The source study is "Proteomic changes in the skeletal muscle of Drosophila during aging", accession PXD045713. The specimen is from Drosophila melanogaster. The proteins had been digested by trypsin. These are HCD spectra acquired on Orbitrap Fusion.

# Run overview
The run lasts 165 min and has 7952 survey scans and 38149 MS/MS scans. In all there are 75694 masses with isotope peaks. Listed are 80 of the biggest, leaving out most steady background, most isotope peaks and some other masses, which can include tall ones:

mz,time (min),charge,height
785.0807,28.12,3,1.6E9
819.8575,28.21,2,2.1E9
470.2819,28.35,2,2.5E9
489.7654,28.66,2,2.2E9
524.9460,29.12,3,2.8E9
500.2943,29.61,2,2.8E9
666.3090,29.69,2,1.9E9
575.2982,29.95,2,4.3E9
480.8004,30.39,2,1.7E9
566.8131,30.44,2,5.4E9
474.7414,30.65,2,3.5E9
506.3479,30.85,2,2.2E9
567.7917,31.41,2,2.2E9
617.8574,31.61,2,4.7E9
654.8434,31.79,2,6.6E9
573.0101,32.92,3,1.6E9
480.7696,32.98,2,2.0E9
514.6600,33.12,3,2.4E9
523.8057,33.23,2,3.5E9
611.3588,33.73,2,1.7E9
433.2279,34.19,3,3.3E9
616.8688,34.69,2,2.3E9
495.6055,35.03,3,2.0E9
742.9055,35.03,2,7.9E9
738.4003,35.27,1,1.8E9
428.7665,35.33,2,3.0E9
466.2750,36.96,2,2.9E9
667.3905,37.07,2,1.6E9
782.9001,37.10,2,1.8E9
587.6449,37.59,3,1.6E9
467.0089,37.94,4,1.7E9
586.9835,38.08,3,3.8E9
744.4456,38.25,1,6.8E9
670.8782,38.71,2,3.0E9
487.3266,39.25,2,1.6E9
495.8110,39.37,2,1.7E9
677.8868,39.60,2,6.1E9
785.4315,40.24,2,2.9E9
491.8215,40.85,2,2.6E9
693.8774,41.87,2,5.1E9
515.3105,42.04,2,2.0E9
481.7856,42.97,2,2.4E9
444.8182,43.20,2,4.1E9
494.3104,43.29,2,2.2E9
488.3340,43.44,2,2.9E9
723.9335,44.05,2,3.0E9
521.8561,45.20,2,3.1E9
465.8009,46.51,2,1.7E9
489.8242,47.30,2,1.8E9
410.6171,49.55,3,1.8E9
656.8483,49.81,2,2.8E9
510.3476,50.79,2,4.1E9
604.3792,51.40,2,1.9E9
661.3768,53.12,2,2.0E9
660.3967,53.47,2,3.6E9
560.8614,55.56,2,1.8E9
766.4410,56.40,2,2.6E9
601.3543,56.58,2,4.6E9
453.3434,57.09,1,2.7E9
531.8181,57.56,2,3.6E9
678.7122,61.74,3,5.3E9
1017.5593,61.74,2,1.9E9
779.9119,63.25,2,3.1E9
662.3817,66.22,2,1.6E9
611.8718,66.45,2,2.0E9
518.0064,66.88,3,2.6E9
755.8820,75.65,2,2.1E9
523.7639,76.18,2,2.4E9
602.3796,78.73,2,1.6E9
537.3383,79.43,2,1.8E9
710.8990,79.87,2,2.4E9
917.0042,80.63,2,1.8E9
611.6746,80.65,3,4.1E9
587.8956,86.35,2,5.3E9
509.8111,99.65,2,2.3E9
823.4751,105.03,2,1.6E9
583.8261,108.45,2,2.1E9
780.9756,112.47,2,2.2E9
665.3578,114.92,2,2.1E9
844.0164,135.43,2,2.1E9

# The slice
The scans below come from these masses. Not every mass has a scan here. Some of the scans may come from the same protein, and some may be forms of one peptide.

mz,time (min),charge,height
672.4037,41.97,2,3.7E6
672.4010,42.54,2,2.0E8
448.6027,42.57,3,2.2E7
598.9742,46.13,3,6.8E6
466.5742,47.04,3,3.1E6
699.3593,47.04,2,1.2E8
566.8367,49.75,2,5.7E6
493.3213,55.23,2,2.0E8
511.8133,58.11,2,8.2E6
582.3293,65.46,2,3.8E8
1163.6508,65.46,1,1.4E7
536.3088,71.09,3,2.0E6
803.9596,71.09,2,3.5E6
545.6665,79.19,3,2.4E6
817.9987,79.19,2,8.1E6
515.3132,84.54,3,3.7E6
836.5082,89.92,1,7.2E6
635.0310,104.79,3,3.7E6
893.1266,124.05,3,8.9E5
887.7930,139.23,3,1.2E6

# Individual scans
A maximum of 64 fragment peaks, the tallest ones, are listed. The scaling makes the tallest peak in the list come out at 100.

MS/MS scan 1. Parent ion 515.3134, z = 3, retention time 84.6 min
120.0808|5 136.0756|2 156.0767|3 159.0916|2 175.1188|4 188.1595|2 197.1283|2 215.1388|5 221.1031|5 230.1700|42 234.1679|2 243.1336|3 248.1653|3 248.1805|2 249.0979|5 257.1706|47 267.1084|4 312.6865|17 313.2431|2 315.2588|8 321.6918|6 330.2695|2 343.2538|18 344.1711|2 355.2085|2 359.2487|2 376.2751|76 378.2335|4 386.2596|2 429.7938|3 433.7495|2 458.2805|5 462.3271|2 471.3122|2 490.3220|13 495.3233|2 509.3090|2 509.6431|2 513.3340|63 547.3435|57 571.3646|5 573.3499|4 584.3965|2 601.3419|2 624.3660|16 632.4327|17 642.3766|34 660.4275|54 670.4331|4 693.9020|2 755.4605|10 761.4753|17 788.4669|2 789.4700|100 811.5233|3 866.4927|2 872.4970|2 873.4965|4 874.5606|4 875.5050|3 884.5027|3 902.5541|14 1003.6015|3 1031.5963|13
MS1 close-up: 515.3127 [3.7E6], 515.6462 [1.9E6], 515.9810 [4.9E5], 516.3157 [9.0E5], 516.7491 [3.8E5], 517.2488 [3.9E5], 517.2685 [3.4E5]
Best candidate: [+229.1629]-LFGLEIEHK[+229.1629]
P(correct): 99%
From: Isoform E of Protein CREBRF homolog (REPTOR, Q9VC61-2)
Annotation:
120.0808|5[imm(F)] 136.0756|2[?] 156.0767|3[?] 159.0916|2[?] 175.1188|4[?] 188.1595|2[?] 197.1283|2[?] 215.1388|5[internal LE-CO] 221.1031|5[?] 230.1700|42[whole tag] 234.1679|2[?] 243.1336|3[internal LE] 248.1653|3[?] 248.1805|2[?] 249.0979|5[internal EH-H2O] 257.1706|47[y2++] 267.1084|4[internal EH] 312.6865|17[y3-H2O++] 313.2431|2[?] 315.2588|8[a1] 321.6918|6[y3++] 330.2695|2[?] 343.2538|18[b1] 344.1711|2[?] 355.2085|2[?] 359.2487|2[y1-NH3] 376.2751|76[y1] 378.2335|4[y4++] 386.2596|2[?] 429.7938|3[?] 433.7495|2[y5-H2O++] 458.2805|5[?] 462.3271|2[a2] 471.3122|2[?] 490.3220|13[b2] 495.3233|2[y2-H2O] 509.3090|2[precursor-H2O+++] 509.6431|2[precursor-H2O+++ M+1] 513.3340|63[y2] 547.3435|57[b3] 571.3646|5[?] 573.3499|4[?] 584.3965|2[?] 601.3419|2[y8++] 624.3660|16[y3-H2O] 632.4327|17[a4] 642.3766|34[y3] 660.4275|54[b4] 670.4331|4[?] 693.9020|2[?] 755.4605|10[y4] 761.4753|17[a5] 788.4669|2[?] 789.4700|100[b5] 811.5233|3[?] 866.4927|2[y5-H2O] 872.4970|2[?] 873.4965|4[?] 874.5606|4[a6] 875.5050|3[?] 884.5027|3[y5] 902.5541|14[b6] 1003.6015|3[a7] 1031.5963|13[b7]

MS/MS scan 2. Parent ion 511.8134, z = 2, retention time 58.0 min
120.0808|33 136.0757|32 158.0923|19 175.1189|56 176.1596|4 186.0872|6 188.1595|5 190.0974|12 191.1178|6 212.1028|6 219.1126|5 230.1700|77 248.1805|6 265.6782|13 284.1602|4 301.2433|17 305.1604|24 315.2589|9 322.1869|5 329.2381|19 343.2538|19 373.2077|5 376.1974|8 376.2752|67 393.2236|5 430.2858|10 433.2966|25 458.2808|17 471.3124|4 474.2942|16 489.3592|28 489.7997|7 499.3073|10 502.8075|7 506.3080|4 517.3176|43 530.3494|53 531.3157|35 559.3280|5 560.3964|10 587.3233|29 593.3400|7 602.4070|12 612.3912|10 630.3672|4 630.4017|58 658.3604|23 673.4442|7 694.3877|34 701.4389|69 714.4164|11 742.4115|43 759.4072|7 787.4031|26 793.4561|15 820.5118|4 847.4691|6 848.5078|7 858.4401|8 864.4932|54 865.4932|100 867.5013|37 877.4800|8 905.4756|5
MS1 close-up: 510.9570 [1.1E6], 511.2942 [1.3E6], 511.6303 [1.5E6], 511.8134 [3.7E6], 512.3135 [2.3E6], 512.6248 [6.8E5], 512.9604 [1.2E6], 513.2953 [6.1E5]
Best candidate: [+229.1629]-VTSLAFR
P(correct): 99%
From: Probable 2-oxoadipate dehydrogenase complex component E1 homolog (Oadh, Q9VA02)
Annotation:
120.0808|33[imm(F)] 136.0757|32[?] 158.0923|19[y1-NH3] 175.1189|56[y1] 176.1596|4[?] 186.0872|6[?] 188.1595|5[?] 190.0974|12[?] 191.1178|6[?] 212.1028|6[?] 219.1126|5[?] 230.1700|77[whole tag] 248.1805|6[?] 265.6782|13[?] 284.1602|4[?] 301.2433|17[a1] 305.1604|24[y2-NH3] 315.2589|9[?] 322.1869|5[y2] 329.2381|19[b1] 343.2538|19[?] 373.2077|5[internal TSLA] 376.1974|8[y3-NH3] 376.2752|67[?] 393.2236|5[y3] 430.2858|10[b2] 433.2966|25[?] 458.2808|17[?] 471.3124|4[?] 474.2942|16[?] 489.3592|28[?] 489.7997|7[?] 499.3073|10[b3-H2O] 502.8075|7[precursor-H2O++] 506.3080|4[y4] 517.3176|43[b3] 530.3494|53[?] 531.3157|35[?] 559.3280|5[?] 560.3964|10[?] 587.3233|29[?] 593.3400|7[y5] 602.4070|12[a4] 612.3912|10[b4-H2O] 630.3672|4[?] 630.4017|58[b4] 658.3604|23[?] 673.4442|7[a5] 694.3877|34[y6] 701.4389|69[b5] 714.4164|11[?] 742.4115|43[?] 759.4072|7[?] 787.4031|26[?] 793.4561|15[?] 820.5118|4[a6] 847.4691|6[?] 848.5078|7[b6] 858.4401|8[?] 864.4932|54[?] 865.4932|100[?] 867.5013|37[?] 877.4800|8[?] 905.4756|5[?]
Probably mixed in: [+229.1629]-LDEAEANALK[+229.1629] (3+, m/z 511.29): 376.2752 y1; 458.2808 b2; 489.3592 y2; 560.3964 y3; 587.3233 b3; 658.3604 b4; 787.4031 b5; 858.4401 b6

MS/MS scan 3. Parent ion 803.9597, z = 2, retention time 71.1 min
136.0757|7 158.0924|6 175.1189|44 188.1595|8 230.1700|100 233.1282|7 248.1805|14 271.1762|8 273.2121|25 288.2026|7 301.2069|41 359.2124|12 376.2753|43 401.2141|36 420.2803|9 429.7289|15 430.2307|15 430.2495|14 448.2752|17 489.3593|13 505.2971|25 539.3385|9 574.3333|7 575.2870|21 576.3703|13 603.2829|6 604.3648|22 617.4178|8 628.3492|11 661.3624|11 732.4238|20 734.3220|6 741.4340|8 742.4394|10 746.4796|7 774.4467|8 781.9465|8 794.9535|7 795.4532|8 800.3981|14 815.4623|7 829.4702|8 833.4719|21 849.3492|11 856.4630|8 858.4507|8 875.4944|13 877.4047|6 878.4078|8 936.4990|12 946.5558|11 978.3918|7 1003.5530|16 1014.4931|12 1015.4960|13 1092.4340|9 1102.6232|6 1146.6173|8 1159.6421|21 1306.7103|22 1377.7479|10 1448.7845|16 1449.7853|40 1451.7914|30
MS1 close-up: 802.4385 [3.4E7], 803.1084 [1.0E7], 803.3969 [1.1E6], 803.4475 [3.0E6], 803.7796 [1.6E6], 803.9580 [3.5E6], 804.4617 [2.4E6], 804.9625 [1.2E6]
Best candidate: [+229.1629]-AFGVQTISGTGALR
P(correct): 99%
From: Aspartate aminotransferase, cytoplasmic (Got1, Q8IHB4)
Annotation:
136.0757|7[?] 158.0924|6[y1-NH3] 175.1189|44[y1] 188.1595|8[?] 230.1700|100[whole tag] 233.1282|7[?] 248.1805|14[?] 271.1762|8[y2-NH3] 273.2121|25[a1] 288.2026|7[y2] 301.2069|41[b1] 359.2124|12[?] 376.2753|43[?] 401.2141|36[?] 420.2803|9[a2] 429.7289|15[?] 430.2307|15[internal QTIS] 430.2495|14[?] 448.2752|17[b2] 489.3593|13[?] 505.2971|25[b3] 539.3385|9[?] 574.3333|7[y6] 575.2870|21[?] 576.3703|13[a4] 603.2829|6[?] 604.3648|22[b4] 617.4178|8[?] 628.3492|11[?] 661.3624|11[y7] 732.4238|20[b5] 734.3220|6[?] 741.4340|8[?] 742.4394|10[?] 746.4796|7[?] 774.4467|8[y8] 781.9465|8[?] 794.9535|7[precursor-H2O++] 795.4532|8[precursor-NH3++] 800.3981|14[?] 815.4623|7[b6-H2O] 829.4702|8[?] 833.4719|21[b6] 849.3492|11[?] 856.4630|8[?] 858.4507|8[?] 875.4944|13[y9] 877.4047|6[?] 878.4078|8[?] 936.4990|12[?] 946.5558|11[b7] 978.3918|7[?] 1003.5530|16[y10] 1014.4931|12[?] 1015.4960|13[?] 1092.4340|9[?] 1102.6232|6[y11] 1146.6173|8[?] 1159.6421|21[y12] 1306.7103|22[y13] 1377.7479|10[?] 1448.7845|16[?] 1449.7853|40[?] 1451.7914|30[?]

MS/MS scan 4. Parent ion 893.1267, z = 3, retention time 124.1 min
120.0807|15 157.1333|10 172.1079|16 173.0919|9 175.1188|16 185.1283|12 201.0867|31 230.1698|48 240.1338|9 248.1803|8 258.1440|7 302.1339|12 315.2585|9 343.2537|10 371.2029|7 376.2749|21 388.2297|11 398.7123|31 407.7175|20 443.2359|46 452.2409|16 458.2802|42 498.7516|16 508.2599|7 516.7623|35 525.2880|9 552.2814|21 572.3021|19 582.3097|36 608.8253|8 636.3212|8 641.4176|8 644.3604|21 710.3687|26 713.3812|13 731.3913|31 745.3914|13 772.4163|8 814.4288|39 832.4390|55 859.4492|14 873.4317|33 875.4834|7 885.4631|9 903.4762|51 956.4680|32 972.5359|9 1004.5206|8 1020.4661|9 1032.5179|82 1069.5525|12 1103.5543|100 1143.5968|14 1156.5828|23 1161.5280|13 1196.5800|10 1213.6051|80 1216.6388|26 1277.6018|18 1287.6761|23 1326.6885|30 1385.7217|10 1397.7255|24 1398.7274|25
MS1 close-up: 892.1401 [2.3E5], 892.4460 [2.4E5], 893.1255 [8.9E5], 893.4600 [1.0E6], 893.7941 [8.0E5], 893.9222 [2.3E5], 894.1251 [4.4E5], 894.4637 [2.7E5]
Best candidate: [+229.1629]-IDWSTAEALAIGSLM[+15.9949]YQGHNVR
P(correct): 99%
From: Probable 2-oxoadipate dehydrogenase complex component E1 homolog (Oadh, Q9VA02)
Annotation:
120.0807|15[?] 157.1333|10[internal AL-CO] 172.1079|16[?] 173.0919|9[internal TA] 175.1188|16[y1] 185.1283|12[internal AL] 201.0867|31[internal AE] 230.1698|48[whole tag] 240.1338|9[internal IGS-H2O] 248.1803|8[?] 258.1440|7[internal IGS] 302.1339|12[internal TAE] 315.2585|9[a1] 343.2537|10[b1] 371.2029|7[y3-NH3] 376.2749|21[?] 388.2297|11[y3] 398.7123|31[?] 407.7175|20[?] 443.2359|46[?] 452.2409|16[?] 458.2802|42[b2] 498.7516|16[?] 508.2599|7[y4-NH3] 516.7623|35[?] 525.2880|9[y4] 552.2814|21[?] 572.3021|19[?] 582.3097|36[y5] 608.8253|8[?] 636.3212|8[?] 641.4176|8[?] 644.3604|21[b3] 710.3687|26[y6] 713.3812|13[b4-H2O] 731.3913|31[b4] 745.3914|13[?] 772.4163|8[?] 814.4288|39[b5-H2O] 832.4390|55[b5] 859.4492|14[?] 873.4317|33[y7] 875.4834|7[a6] 885.4631|9[b6-H2O] 903.4762|51[b6] 956.4680|32[y8-CH4SO] 972.5359|9[?] 1004.5206|8[a7] 1020.4661|9[y8] 1032.5179|82[b7] 1069.5525|12[y9-CH4SO] 1103.5543|100[b8] 1143.5968|14[?] 1156.5828|23[y10-CH4SO] 1161.5280|13[?] 1196.5800|10[?] 1213.6051|80[y11-CH4SO] 1216.6388|26[b9] 1277.6018|18[y11] 1287.6761|23[b10] 1326.6885|30[y12-CH4SO] 1385.7217|10[?] 1397.7255|24[y13-CH4SO] 1398.7274|25[y13-CH4SO M+1]

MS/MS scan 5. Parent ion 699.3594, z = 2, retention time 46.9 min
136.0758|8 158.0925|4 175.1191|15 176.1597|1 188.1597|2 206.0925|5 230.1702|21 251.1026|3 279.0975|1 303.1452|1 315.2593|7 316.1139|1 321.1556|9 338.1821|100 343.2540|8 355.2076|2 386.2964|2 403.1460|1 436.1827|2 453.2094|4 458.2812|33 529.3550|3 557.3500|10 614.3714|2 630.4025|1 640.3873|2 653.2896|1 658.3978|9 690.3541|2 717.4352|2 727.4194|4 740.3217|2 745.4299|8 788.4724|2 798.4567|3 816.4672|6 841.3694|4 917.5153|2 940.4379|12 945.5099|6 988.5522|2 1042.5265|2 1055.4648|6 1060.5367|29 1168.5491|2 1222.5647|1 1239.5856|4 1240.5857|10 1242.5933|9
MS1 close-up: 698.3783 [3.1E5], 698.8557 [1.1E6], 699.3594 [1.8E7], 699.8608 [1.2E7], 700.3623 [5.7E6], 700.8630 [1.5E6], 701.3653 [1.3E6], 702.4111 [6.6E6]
Best candidate: [+229.1629]-LDVTSAEDYR
P(correct): 99%
From: T-complex protein 1 subunit epsilon (CCT5, Q7KKI0)
Annotation:
136.0758|8[imm(Y)] 158.0925|4[y1-NH3] 175.1191|15[y1] 176.1597|1[?] 188.1597|2[?] 206.0925|5[?] 230.1702|21[whole tag] 251.1026|3[internal DY-CO] 279.0975|1[internal DY] 303.1452|1[?] 315.2593|7[a1] 316.1139|1[internal AED] 321.1556|9[y2-NH3] 338.1821|100[y2] 343.2540|8[b1] 355.2076|2[?] 386.2964|2[?] 403.1460|1[internal SAED] 436.1827|2[y3-NH3] 453.2094|4[y3] 458.2812|33[b2] 529.3550|3[a3] 557.3500|10[b3] 614.3714|2[?] 630.4025|1[a4] 640.3873|2[b4-H2O] 653.2896|1[y5] 658.3978|9[b4] 690.3541|2[precursor-H2O++] 717.4352|2[a5] 727.4194|4[b5-H2O] 740.3217|2[y6] 745.4299|8[b5] 788.4724|2[a6] 798.4567|3[b6-H2O] 816.4672|6[b6] 841.3694|4[y7] 917.5153|2[a7] 940.4379|12[y8] 945.5099|6[b7] 988.5522|2[?] 1042.5265|2[b8-H2O] 1055.4648|6[y9] 1060.5367|29[b8] 1168.5491|2[?] 1222.5647|1[?] 1239.5856|4[?] 1240.5857|10[?] 1242.5933|9[?]

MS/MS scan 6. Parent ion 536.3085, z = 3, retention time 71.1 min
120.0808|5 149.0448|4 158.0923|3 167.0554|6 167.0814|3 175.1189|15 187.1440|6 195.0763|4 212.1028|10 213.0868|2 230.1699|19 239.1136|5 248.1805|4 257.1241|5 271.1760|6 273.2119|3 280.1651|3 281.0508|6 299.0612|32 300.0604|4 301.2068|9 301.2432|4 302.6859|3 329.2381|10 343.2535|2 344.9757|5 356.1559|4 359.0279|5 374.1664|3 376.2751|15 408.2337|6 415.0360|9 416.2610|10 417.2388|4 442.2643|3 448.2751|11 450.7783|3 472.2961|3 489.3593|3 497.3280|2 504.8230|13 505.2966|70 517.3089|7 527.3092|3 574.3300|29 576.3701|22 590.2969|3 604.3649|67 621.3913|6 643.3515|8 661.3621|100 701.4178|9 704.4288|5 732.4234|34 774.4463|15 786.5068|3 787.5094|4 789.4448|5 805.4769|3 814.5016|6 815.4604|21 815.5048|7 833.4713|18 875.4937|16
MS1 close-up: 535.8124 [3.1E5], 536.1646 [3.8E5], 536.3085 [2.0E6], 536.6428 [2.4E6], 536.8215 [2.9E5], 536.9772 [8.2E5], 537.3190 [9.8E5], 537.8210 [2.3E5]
Same neutral mass as scan 3, in a different charge state and at about the same time. The peaks in common include scan 3's b4, b5, b6, y1, y6, y7, y8 and y9.
Best candidate: [+229.1629]-AFGVQTISGTGALR
P(correct): 99%
From: Aspartate aminotransferase, cytoplasmic (Got1, Q8IHB4)
Annotation:
120.0808|5[imm(F)] 149.0448|4[?] 158.0923|3[y1-NH3] 167.0554|6[?] 167.0814|3[?] 175.1189|15[y1] 187.1440|6[?] 195.0763|4[?] 212.1028|10[?] 213.0868|2[?] 230.1699|19[whole tag] 239.1136|5[?] 248.1805|4[?] 257.1241|5[?] 271.1760|6[y2-NH3] 273.2119|3[a1] 280.1651|3[?] 281.0508|6[?] 299.0612|32[?] 300.0604|4[?] 301.2068|9[b1] 301.2432|4[?] 302.6859|3[?] 329.2381|10[?] 343.2535|2[?] 344.9757|5[?] 356.1559|4[?] 359.0279|5[?] 374.1664|3[?] 376.2751|15[?] 408.2337|6[?] 415.0360|9[?] 416.2610|10[y4] 417.2388|4[?] 442.2643|3[internal VQTI] 448.2751|11[b2] 450.7783|3[?] 472.2961|3[?] 489.3593|3[?] 497.3280|2[?] 504.8230|13[?] 505.2966|70[b3] 517.3089|7[y5] 527.3092|3[?] 574.3300|29[y6] 576.3701|22[a4] 590.2969|3[?] 604.3649|67[b4] 621.3913|6[?] 643.3515|8[y7-H2O] 661.3621|100[y7] 701.4178|9[?] 704.4288|5[a5] 732.4234|34[b5] 774.4463|15[y8] 786.5068|3[?] 787.5094|4[?] 789.4448|5[?] 805.4769|3[a6] 814.5016|6[?] 815.4604|21[b6-H2O] 815.5048|7[?] 833.4713|18[b6] 875.4937|16[y9]

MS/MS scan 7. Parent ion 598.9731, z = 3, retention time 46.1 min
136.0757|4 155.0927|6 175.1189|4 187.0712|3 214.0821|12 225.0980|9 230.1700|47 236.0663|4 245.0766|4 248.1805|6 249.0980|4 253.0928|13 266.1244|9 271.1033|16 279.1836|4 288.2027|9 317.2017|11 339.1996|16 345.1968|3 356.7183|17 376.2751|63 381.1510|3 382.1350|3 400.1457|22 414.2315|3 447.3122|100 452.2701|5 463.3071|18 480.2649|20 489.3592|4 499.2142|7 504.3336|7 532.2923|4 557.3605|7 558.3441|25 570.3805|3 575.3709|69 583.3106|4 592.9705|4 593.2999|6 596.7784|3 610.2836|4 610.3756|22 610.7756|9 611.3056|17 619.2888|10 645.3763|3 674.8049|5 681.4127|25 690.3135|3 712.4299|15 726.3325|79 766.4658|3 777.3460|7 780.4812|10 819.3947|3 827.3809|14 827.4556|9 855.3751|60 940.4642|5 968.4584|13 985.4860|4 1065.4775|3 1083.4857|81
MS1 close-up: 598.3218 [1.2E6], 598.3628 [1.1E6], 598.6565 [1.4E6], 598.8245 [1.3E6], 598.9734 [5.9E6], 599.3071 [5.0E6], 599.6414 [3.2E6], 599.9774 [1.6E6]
Best candidate: [+229.1629]-SYMDELDHQAK[+229.1629]
P(correct): 99%
From: Tyrosine-protein kinase Fer (FER, P18106)
Annotation:
136.0757|4[imm(Y)] 155.0927|6[?] 175.1189|4[?] 187.0712|3[?] 214.0821|12[?] 225.0980|9[internal DH-CO] 230.1700|47[whole tag] 236.0663|4[?] 245.0766|4[internal DE] 248.1805|6[?] 249.0980|4[?] 253.0928|13[internal DH] 266.1244|9[internal HQ] 271.1033|16[?] 279.1836|4[?] 288.2027|9[?] 317.2017|11[b1] 339.1996|16[?] 345.1968|3[?] 356.7183|17[y4++] 376.2751|63[y1] 381.1510|3[internal DHQ] 382.1350|3[?] 400.1457|22[?] 414.2315|3[y5++] 447.3122|100[y2] 452.2701|5[a2] 463.3071|18[?] 480.2649|20[b2] 489.3592|4[?] 499.2142|7[?] 504.3336|7[?] 532.2923|4[?] 557.3605|7[y3-H2O] 558.3441|25[y3-NH3] 570.3805|3[?] 575.3709|69[y3] 583.3106|4[a3] 592.9705|4[precursor-H2O+++] 593.2999|6[precursor-NH3+++] 596.7784|3[?] 610.2836|4[?] 610.3756|22[?] 610.7756|9[b8++] 611.3056|17[b3] 619.2888|10[?] 645.3763|3[?] 674.8049|5[b9++] 681.4127|25[?] 690.3135|3[?] 712.4299|15[y4] 726.3325|79[b4] 766.4658|3[?] 777.3460|7[?] 780.4812|10[?] 819.3947|3[?] 827.3809|14[a5] 827.4556|9[y5] 855.3751|60[b5] 940.4642|5[a6] 968.4584|13[b6] 985.4860|4[?] 1065.4775|3[b7-H2O] 1083.4857|81[b7]

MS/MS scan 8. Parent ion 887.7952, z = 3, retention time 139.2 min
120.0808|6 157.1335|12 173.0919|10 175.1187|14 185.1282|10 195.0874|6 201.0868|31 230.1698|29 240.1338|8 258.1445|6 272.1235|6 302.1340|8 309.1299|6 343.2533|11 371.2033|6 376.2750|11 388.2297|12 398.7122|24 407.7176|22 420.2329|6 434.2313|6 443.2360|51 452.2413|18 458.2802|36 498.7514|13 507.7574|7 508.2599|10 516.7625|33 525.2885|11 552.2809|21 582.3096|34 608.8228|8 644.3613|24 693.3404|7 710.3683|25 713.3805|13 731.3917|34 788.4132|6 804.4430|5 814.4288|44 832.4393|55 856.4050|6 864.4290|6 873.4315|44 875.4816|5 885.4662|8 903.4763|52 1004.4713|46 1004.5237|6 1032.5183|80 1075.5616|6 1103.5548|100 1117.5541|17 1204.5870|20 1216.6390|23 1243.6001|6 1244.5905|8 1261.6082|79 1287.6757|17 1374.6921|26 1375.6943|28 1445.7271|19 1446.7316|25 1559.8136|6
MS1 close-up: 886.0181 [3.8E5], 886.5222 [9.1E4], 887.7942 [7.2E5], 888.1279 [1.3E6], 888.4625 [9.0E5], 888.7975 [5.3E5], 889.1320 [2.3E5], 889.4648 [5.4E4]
Against scan 4, the neutral mass is about 15.99 Da lighter. The peaks in common include scan 4's b9, b10, y1, y3, y4, y5, y6 and y7. Shifted by that mass: that scan's y8 to 1004.4713, y11 to 1261.6082.
Best candidate: [+229.1629]-IDWSTAEALAIGSLMYQGHNVR
P(correct): 99%
From: Probable 2-oxoadipate dehydrogenase complex component E1 homolog (Oadh, Q9VA02)
Annotation:
120.0808|6[?] 157.1335|12[internal AL-CO] 173.0919|10[internal TA] 175.1187|14[y1] 185.1282|10[internal AL] 195.0874|6[internal GH] 201.0868|31[internal AE] 230.1698|29[whole tag] 240.1338|8[internal IGS-H2O] 258.1445|6[internal IGS] 272.1235|6[internal AEA] 302.1340|8[internal TAE] 309.1299|6[internal GHN] 343.2533|11[b1] 371.2033|6[y3-NH3] 376.2750|11[?] 388.2297|12[y3] 398.7122|24[?] 407.7176|22[?] 420.2329|6[?] 434.2313|6[?] 443.2360|51[?] 452.2413|18[?] 458.2802|36[b2] 498.7514|13[?] 507.7574|7[?] 508.2599|10[y4-NH3] 516.7625|33[?] 525.2885|11[y4] 552.2809|21[?] 582.3096|34[y5] 608.8228|8[?] 644.3613|24[b3] 693.3404|7[y6-NH3] 710.3683|25[y6] 713.3805|13[b4-H2O] 731.3917|34[b4] 788.4132|6[?] 804.4430|5[a5] 814.4288|44[b5-H2O] 832.4393|55[b5] 856.4050|6[y7-NH3] 864.4290|6[?] 873.4315|44[y7] 875.4816|5[a6] 885.4662|8[b6-H2O] 903.4763|52[b6] 1004.4713|46[y8] 1004.5237|6[a7] 1032.5183|80[b7] 1075.5616|6[a8] 1103.5548|100[b8] 1117.5541|17[y9] 1204.5870|20[y10] 1216.6390|23[b9] 1243.6001|6[y11-H2O] 1244.5905|8[y11-NH3] 1261.6082|79[y11] 1287.6757|17[b10] 1374.6921|26[y12] 1375.6943|28[y12 M+1] 1445.7271|19[y13] 1446.7316|25[y13 M+1] 1559.8136|6[?]

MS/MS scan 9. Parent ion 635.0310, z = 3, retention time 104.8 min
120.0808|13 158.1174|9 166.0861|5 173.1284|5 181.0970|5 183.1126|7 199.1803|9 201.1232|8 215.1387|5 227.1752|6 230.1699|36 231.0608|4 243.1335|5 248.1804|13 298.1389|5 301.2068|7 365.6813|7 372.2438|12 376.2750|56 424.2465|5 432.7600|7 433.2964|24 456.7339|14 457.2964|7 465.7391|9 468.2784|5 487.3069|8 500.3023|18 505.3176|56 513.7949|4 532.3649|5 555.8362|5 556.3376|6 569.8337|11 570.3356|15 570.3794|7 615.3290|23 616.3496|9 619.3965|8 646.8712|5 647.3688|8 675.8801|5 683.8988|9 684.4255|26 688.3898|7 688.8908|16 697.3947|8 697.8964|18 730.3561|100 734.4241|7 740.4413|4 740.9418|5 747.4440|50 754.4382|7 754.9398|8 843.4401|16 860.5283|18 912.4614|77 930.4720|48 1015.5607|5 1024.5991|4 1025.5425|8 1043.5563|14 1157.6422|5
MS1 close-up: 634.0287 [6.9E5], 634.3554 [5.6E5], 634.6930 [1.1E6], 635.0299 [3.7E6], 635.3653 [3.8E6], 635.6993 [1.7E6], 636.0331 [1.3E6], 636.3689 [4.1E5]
Best candidate: [+229.1629]-AAQDDISILLEEK[+229.1629]
P(correct): 99%
From: Uncharacterized protein, isoform E (Dm_2L:23546, M9PEM2)
Annotation:
120.0808|13[?] 158.1174|9[?] 166.0861|5[?] 173.1284|5[internal IS-CO] 181.0970|5[?] 183.1126|7[internal IS-H2O] 199.1803|9[internal IL-CO] 201.1232|8[internal IS] 215.1387|5[internal LE-CO] 227.1752|6[internal IL] 230.1699|36[whole tag] 231.0608|4[internal DD] 243.1335|5[internal LE] 248.1804|13[?] 298.1389|5[?] 301.2068|7[b1] 365.6813|7[?] 372.2438|12[b2] 376.2750|56[y1] 424.2465|5[?] 432.7600|7[?] 433.2964|24[?] 456.7339|14[?] 457.2964|7[?] 465.7391|9[?] 468.2784|5[?] 487.3069|8[y6++] 500.3023|18[b3] 505.3176|56[y2] 513.7949|4[?] 532.3649|5[?] 555.8362|5[?] 556.3376|6[?] 569.8337|11[?] 570.3356|15[?] 570.3794|7[?] 615.3290|23[b4] 616.3496|9[y3-H2O] 619.3965|8[?] 646.8712|5[?] 647.3688|8[?] 675.8801|5[?] 683.8988|9[?] 684.4255|26[?] 688.3898|7[?] 688.8908|16[?] 697.3947|8[?] 697.8964|18[?] 730.3561|100[b5] 734.4241|7[?] 740.4413|4[?] 740.9418|5[?] 747.4440|50[y4] 754.4382|7[?] 754.9398|8[?] 843.4401|16[b6] 860.5283|18[y5] 912.4614|77[b7-H2O] 930.4720|48[b7] 1015.5607|5[a8] 1024.5991|4[?] 1025.5425|8[b8-H2O] 1043.5563|14[b8] 1157.6422|5[?]

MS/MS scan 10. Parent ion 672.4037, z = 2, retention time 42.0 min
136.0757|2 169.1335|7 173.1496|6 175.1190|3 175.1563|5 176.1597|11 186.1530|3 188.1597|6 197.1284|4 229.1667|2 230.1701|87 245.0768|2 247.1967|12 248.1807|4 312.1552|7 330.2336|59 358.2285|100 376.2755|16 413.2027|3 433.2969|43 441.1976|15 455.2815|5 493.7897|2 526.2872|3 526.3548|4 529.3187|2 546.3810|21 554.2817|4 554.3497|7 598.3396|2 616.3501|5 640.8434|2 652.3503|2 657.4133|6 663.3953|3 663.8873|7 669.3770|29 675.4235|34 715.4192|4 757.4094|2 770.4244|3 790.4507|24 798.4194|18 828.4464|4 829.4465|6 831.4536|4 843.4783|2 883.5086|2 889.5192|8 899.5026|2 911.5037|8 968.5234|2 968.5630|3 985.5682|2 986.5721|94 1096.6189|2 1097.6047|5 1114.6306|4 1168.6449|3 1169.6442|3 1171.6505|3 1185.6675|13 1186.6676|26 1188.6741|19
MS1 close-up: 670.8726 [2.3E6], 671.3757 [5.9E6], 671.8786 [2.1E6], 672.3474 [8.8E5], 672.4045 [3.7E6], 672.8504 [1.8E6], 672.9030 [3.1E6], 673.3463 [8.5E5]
Best candidate: [+229.1629]-QPVDEIGK[+229.1629]
P(correct): 99%
From: Cysteine desulfurase, mitochondrial (Nfs1, Q9VKD3)
Annotation:
136.0757|2[?] 169.1335|7[internal PV-CO] 173.1496|6[?] 175.1190|3[?] 175.1563|5[?] 176.1597|11[?] 186.1530|3[?] 188.1597|6[?] 197.1284|4[internal PV] 229.1667|2[?] 230.1701|87[whole tag] 245.0768|2[internal DE] 247.1967|12[?] 248.1807|4[?] 312.1552|7[internal PVD] 330.2336|59[a1] 358.2285|100[b1] 376.2755|16[y1] 413.2027|3[?] 433.2969|43[y2] 441.1976|15[internal PVDE] 455.2815|5[b2] 493.7897|2[y7++] 526.2872|3[?] 526.3548|4[a3] 529.3187|2[?] 546.3810|21[y3] 554.2817|4[internal PVDEI] 554.3497|7[b3] 598.3396|2[?] 616.3501|5[?] 640.8434|2[?] 652.3503|2[b4-NH3] 657.4133|6[y4-H2O] 663.3953|3[precursor-H2O++] 663.8873|7[precursor-NH3++] 669.3770|29[b4] 675.4235|34[y4] 715.4192|4[?] 757.4094|2[?] 770.4244|3[a5] 790.4507|24[y5] 798.4194|18[b5] 828.4464|4[?] 829.4465|6[?] 831.4536|4[?] 843.4783|2[?] 883.5086|2[a6] 889.5192|8[y6] 899.5026|2[?] 911.5037|8[b6] 968.5234|2[b7] 968.5630|3[y7-H2O] 985.5682|2[?] 986.5721|94[y7] 1096.6189|2[?] 1097.6047|5[?] 1114.6306|4[?] 1168.6449|3[?] 1169.6442|3[?] 1171.6505|3[?] 1185.6675|13[?] 1186.6676|26[?] 1188.6741|19[?]

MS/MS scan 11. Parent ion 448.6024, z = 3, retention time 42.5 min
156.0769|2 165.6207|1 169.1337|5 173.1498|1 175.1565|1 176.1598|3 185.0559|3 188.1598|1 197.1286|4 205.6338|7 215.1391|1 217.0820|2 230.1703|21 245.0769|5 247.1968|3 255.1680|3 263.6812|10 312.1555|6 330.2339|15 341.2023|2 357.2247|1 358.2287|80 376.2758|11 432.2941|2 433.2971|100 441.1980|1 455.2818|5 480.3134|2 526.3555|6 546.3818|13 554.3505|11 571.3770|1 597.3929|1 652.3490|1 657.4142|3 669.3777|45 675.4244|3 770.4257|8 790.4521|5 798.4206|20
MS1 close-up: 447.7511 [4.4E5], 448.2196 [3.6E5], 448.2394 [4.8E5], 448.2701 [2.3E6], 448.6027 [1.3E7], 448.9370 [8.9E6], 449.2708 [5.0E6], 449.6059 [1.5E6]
Same neutral mass as scan 10, at another charge. Recurring here: that scan's b3, b4, b5, y1, y2, y3, y4 and y5.
Best candidate: [+229.1629]-QPVDEIGK[+229.1629]
P(correct): 99%
From: Cysteine desulfurase, mitochondrial (Nfs1, Q9VKD3)
Annotation:
156.0769|2[?] 165.6207|1[?] 169.1337|5[internal PV-CO] 173.1498|1[?] 175.1565|1[?] 176.1598|3[?] 185.0559|3[?] 188.1598|1[?] 197.1286|4[internal PV] 205.6338|7[?] 215.1391|1[?] 217.0820|2[internal DE-CO] 230.1703|21[whole tag] 245.0769|5[internal DE] 247.1968|3[?] 255.1680|3[?] 263.6812|10[?] 312.1555|6[internal PVD] 330.2339|15[a1] 341.2023|2[?] 357.2247|1[?] 358.2287|80[b1] 376.2758|11[y1] 432.2941|2[?] 433.2971|100[y2] 441.1980|1[internal PVDE] 455.2818|5[b2] 480.3134|2[?] 526.3555|6[a3] 546.3818|13[y3] 554.3505|11[b3] 571.3770|1[?] 597.3929|1[?] 652.3490|1[b4-NH3] 657.4142|3[y4-H2O] 669.3777|45[b4] 675.4244|3[y4] 770.4257|8[a5] 790.4521|5[y5] 798.4206|20[b5]

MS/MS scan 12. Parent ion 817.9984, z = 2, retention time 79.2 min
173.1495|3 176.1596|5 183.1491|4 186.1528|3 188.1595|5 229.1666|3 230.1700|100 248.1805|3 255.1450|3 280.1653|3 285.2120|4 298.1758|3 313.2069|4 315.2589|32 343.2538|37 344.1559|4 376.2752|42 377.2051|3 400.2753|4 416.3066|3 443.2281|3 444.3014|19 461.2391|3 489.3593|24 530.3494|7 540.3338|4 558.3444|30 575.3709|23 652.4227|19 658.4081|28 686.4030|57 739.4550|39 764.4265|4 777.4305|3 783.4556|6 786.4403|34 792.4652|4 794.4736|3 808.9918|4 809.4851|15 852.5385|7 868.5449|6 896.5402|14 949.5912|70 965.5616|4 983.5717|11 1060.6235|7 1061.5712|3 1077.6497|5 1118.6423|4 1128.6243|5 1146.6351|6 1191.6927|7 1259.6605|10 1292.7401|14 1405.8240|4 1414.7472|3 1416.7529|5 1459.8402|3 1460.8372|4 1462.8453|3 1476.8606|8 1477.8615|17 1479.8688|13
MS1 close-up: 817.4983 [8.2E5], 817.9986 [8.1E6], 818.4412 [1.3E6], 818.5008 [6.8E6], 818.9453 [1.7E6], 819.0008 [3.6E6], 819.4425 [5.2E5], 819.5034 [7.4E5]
Best candidate: [+229.1629]-ITNQPISYLK[+229.1629]
P(correct): 99%
From: General transcription factor IIF subunit 2 (TfIIFbeta, P41900)
Annotation:
173.1495|3[?] 176.1596|5[?] 183.1491|4[?] 186.1528|3[?] 188.1595|5[?] 229.1666|3[?] 230.1700|100[whole tag] 248.1805|3[?] 255.1450|3[?] 280.1653|3[internal PIS-H2O] 285.2120|4[?] 298.1758|3[internal PIS] 313.2069|4[?] 315.2589|32[a1] 343.2538|37[b1] 344.1559|4[internal TNQ] 376.2752|42[y1] 377.2051|3[?] 400.2753|4[?] 416.3066|3[a2] 443.2281|3[?] 444.3014|19[b2] 461.2391|3[internal PISY] 489.3593|24[y2] 530.3494|7[a3] 540.3338|4[b3-H2O] 558.3444|30[b3] 575.3709|23[?] 652.4227|19[y3] 658.4081|28[a4] 686.4030|57[b4] 739.4550|39[y4] 764.4265|4[?] 777.4305|3[?] 783.4556|6[b5] 786.4403|34[?] 792.4652|4[?] 794.4736|3[?] 808.9918|4[precursor-H2O++] 809.4851|15[precursor-NH3++] 852.5385|7[y5] 868.5449|6[a6] 896.5402|14[b6] 949.5912|70[y6] 965.5616|4[b7-H2O] 983.5717|11[b7] 1060.6235|7[y7-NH3] 1061.5712|3[?] 1077.6497|5[y7] 1118.6423|4[a8] 1128.6243|5[b8-H2O] 1146.6351|6[b8] 1191.6927|7[y8] 1259.6605|10[?] 1292.7401|14[y9] 1405.8240|4[?] 1414.7472|3[?] 1416.7529|5[?] 1459.8402|3[?] 1460.8372|4[?] 1462.8453|3[?] 1476.8606|8[?] 1477.8615|17[?] 1479.8688|13[?]

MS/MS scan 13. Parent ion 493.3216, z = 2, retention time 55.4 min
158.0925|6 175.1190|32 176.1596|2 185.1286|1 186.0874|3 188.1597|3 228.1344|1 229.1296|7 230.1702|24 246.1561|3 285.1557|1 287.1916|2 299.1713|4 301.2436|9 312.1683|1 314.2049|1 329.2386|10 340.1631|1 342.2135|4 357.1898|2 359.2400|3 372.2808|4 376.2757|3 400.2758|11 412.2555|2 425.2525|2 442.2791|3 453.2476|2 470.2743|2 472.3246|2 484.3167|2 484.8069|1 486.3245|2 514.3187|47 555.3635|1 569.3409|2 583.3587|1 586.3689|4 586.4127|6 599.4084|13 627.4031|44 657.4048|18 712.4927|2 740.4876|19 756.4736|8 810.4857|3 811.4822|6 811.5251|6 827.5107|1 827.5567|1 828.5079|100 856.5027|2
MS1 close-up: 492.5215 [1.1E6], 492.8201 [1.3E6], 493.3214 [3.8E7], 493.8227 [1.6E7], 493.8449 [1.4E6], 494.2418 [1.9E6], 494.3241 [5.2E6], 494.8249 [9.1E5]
Best candidate: [+229.1629]-VANILAR
P(correct): 99%
From: Ejaculatory bulb-specific protein 1 (Ebp, Q9U6L5)
Annotation:
158.0925|6[y1-NH3] 175.1190|32[y1] 176.1596|2[?] 185.1286|1[internal LA] 186.0874|3[internal AN] 188.1597|3[?] 228.1344|1[internal NI] 229.1296|7[y2-NH3] 230.1702|24[whole tag] 246.1561|3[y2] 285.1557|1[?] 287.1916|2[?] 299.1713|4[internal ANI] 301.2436|9[a1] 312.1683|1[?] 314.2049|1[?] 329.2386|10[b1] 340.1631|1[?] 342.2135|4[y3-NH3] 357.1898|2[?] 359.2400|3[y3] 372.2808|4[a2] 376.2757|3[?] 400.2758|11[b2] 412.2555|2[internal ANIL] 425.2525|2[?] 442.2791|3[?] 453.2476|2[?] 470.2743|2[?] 472.3246|2[y4] 484.3167|2[precursor-H2O++] 484.8069|1[precursor-NH3++] 486.3245|2[a3] 514.3187|47[b3] 555.3635|1[?] 569.3409|2[y5-NH3] 583.3587|1[?] 586.3689|4[y5] 586.4127|6[?] 599.4084|13[a4] 627.4031|44[b4] 657.4048|18[y6] 712.4927|2[a5] 740.4876|19[b5] 756.4736|8[?] 810.4857|3[?] 811.4822|6[?] 811.5251|6[b6] 827.5107|1[?] 827.5567|1[?] 828.5079|100[?] 856.5027|2[?]

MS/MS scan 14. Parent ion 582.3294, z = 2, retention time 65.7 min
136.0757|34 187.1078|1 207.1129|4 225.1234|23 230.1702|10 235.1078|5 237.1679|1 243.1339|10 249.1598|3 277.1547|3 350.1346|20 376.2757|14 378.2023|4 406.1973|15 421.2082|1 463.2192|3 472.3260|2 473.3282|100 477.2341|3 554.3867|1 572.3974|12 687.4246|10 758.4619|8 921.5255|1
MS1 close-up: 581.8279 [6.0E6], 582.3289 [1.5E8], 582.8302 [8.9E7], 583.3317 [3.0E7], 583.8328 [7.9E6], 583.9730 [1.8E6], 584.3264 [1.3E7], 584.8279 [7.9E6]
Best candidate: [+42.0106]-SIYADVPK[+229.1629]
P(correct): 99%
From: Aspartate aminotransferase, cytoplasmic (Got1, Q8IHB4)
Annotation:
136.0757|34[imm(Y)] 187.1078|1[?] 207.1129|4[internal YA-CO] 225.1234|23[b2-H2O] 230.1702|10[whole tag] 235.1078|5[internal YA] 237.1679|1[?] 243.1339|10[b2] 249.1598|3[internal IY-CO] 277.1547|3[internal IY] 350.1346|20[internal YAD] 376.2757|14[y1] 378.2023|4[a3] 406.1973|15[b3] 421.2082|1[?] 463.2192|3[internal IYAD] 472.3260|2[?] 473.3282|100[y2] 477.2341|3[b4] 554.3867|1[y3-H2O] 572.3974|12[y3] 687.4246|10[y4] 758.4619|8[y5] 921.5255|1[y6]

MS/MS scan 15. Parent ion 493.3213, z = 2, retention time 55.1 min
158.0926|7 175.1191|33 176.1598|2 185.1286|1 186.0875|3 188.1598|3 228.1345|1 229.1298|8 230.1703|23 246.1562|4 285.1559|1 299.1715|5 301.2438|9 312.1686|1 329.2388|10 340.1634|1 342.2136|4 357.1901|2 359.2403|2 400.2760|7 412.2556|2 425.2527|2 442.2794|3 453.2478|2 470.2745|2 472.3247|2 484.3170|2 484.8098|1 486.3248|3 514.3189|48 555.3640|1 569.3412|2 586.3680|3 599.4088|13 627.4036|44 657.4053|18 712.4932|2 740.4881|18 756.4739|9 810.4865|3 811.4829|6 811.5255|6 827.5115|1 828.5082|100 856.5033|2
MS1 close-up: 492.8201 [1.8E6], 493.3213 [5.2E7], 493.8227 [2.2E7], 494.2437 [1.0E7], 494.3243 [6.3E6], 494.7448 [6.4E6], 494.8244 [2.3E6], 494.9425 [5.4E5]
Same precursor as scan 13 and at about the same time. The peaks in common include scan 13's b5, b6, y1, y2, y3, y4, y5 and y6.
Best candidate: [+229.1629]-VANILAR
P(correct): 99%
From: Ejaculatory bulb-specific protein 1 (Ebp, Q9U6L5)
Annotation:
158.0926|7[y1-NH3] 175.1191|33[y1] 176.1598|2[?] 185.1286|1[internal LA] 186.0875|3[internal AN] 188.1598|3[?] 228.1345|1[internal NI] 229.1298|8[y2-NH3] 230.1703|23[whole tag] 246.1562|4[y2] 285.1559|1[?] 299.1715|5[internal ANI] 301.2438|9[a1] 312.1686|1[?] 329.2388|10[b1] 340.1634|1[?] 342.2136|4[y3-NH3] 357.1901|2[?] 359.2403|2[y3] 400.2760|7[b2] 412.2556|2[internal ANIL] 425.2527|2[?] 442.2794|3[?] 453.2478|2[?] 470.2745|2[?] 472.3247|2[y4] 484.3170|2[precursor-H2O++] 484.8098|1[precursor-NH3++] 486.3248|3[a3] 514.3189|48[b3] 555.3640|1[?] 569.3412|2[y5-NH3] 586.3680|3[y5] 599.4088|13[a4] 627.4036|44[b4] 657.4053|18[y6] 712.4932|2[a5] 740.4881|18[b5] 756.4739|9[?] 810.4865|3[?] 811.4829|6[?] 811.5255|6[b6] 827.5115|1[?] 828.5082|100[?] 856.5033|2[?]

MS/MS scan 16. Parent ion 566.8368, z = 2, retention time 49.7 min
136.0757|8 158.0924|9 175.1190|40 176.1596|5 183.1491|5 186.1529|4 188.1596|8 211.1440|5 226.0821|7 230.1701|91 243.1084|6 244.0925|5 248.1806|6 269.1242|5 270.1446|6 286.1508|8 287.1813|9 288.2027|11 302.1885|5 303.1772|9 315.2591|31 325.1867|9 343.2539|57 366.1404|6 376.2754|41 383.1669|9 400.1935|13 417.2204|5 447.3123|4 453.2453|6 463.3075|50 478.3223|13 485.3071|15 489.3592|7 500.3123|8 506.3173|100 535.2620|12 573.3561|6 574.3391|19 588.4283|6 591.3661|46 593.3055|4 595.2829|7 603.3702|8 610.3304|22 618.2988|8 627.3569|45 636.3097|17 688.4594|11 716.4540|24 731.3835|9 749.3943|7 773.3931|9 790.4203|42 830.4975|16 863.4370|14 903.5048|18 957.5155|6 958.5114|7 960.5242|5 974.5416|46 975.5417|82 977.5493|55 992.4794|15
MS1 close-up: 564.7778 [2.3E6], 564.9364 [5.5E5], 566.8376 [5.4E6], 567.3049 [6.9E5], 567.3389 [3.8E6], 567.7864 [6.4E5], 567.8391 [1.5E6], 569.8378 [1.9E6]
Best candidate: [+229.1629]-LYPLNQR
P(correct): 99%
From: Translation initiation factor eIF2B subunit alpha (eIF2Balpha, Q9VAD4)
Annotation:
136.0757|8[imm(Y)] 158.0924|9[y1-NH3] 175.1190|40[y1] 176.1596|5[?] 183.1491|5[?] 186.1529|4[?] 188.1596|8[?] 211.1440|5[?] 226.0821|7[?] 230.1701|91[whole tag] 243.1084|6[?] 244.0925|5[?] 248.1806|6[?] 269.1242|5[?] 270.1446|6[?] 286.1508|8[y2-NH3] 287.1813|9[?] 288.2027|11[?] 302.1885|5[?] 303.1772|9[y2] 315.2591|31[a1] 325.1867|9[internal PLN] 343.2539|57[b1] 366.1404|6[?] 376.2754|41[?] 383.1669|9[?] 400.1935|13[y3-NH3] 417.2204|5[y3] 447.3123|4[?] 453.2453|6[internal PLNQ] 463.3075|50[?] 478.3223|13[a2] 485.3071|15[?] 489.3592|7[?] 500.3123|8[?] 506.3173|100[b2] 535.2620|12[?] 573.3561|6[?] 574.3391|19[?] 588.4283|6[?] 591.3661|46[?] 593.3055|4[?] 595.2829|7[?] 603.3702|8[b3] 610.3304|22[y5-NH3] 618.2988|8[?] 627.3569|45[y5] 636.3097|17[?] 688.4594|11[a4] 716.4540|24[b4] 731.3835|9[?] 749.3943|7[?] 773.3931|9[y6-NH3] 790.4203|42[y6] 830.4975|16[b5] 863.4370|14[?] 903.5048|18[?] 957.5155|6[?] 958.5114|7[?] 960.5242|5[?] 974.5416|46[?] 975.5417|82[?] 977.5493|55[?] 992.4794|15[?]

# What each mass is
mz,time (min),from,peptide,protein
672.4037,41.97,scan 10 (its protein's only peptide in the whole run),[+229.1629]-QPVDEIGK[+229.1629],Nfs1 (rests on one peptide)
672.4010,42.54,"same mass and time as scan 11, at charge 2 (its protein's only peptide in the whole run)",[+229.1629]-QPVDEIGK[+229.1629],Nfs1 (rests on one peptide)
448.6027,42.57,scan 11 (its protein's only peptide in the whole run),[+229.1629]-QPVDEIGK[+229.1629],Nfs1 (rests on one peptide)
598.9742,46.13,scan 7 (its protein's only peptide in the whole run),[+229.1629]-SYMDELDHQAK[+229.1629],FER (rests on one peptide)
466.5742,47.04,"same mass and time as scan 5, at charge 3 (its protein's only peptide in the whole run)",[+229.1629]-LDVTSAEDYR,CCT5 (rests on one peptide)
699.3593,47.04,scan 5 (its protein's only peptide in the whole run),[+229.1629]-LDVTSAEDYR,CCT5 (rests on one peptide)
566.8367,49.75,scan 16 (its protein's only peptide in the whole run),[+229.1629]-LYPLNQR,eIF2Balpha (rests on one peptide)
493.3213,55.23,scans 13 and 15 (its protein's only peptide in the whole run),[+229.1629]-VANILAR,Ebp (rests on one peptide)
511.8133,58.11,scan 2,[+229.1629]-VTSLAFR,Oadh
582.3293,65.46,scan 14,[+42.0106]-SIYADVPK[+229.1629],Got1
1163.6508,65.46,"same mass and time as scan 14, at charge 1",[+42.0106]-SIYADVPK[+229.1629],Got1
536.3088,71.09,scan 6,[+229.1629]-AFGVQTISGTGALR,Got1
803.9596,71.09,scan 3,[+229.1629]-AFGVQTISGTGALR,Got1
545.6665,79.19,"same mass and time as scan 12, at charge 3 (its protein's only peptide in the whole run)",[+229.1629]-ITNQPISYLK[+229.1629],TfIIFbeta (rests on one peptide)
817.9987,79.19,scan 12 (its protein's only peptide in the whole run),[+229.1629]-ITNQPISYLK[+229.1629],TfIIFbeta (rests on one peptide)
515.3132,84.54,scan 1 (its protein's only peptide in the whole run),[+229.1629]-LFGLEIEHK[+229.1629],REPTOR (rests on one peptide)
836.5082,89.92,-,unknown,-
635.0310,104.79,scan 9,[+229.1629]-AAQDDISILLEEK[+229.1629],"Uncharacterized protein, isoform E (M9PEM2)"
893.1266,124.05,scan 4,[+229.1629]-IDWSTAEALAIGSLM[+15.9949]YQGHNVR,Oadh
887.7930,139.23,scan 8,[+229.1629]-IDWSTAEALAIGSLMYQGHNVR,Oadh

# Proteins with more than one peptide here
- Scans 2, 4 and 8: 2 peptides of Probable 2-oxoadipate dehydrogenase complex component E1 homolog (Oadh, Q9VA02). These scans cover residues 408-414 and 570-591 of its 919 residues.
- Scans 3, 6 and 14: 2 peptides of Aspartate aminotransferase, cytoplasmic (Got1, Q8IHB4). These scans cover residues 34-41 and 130-143 of its 448 residues.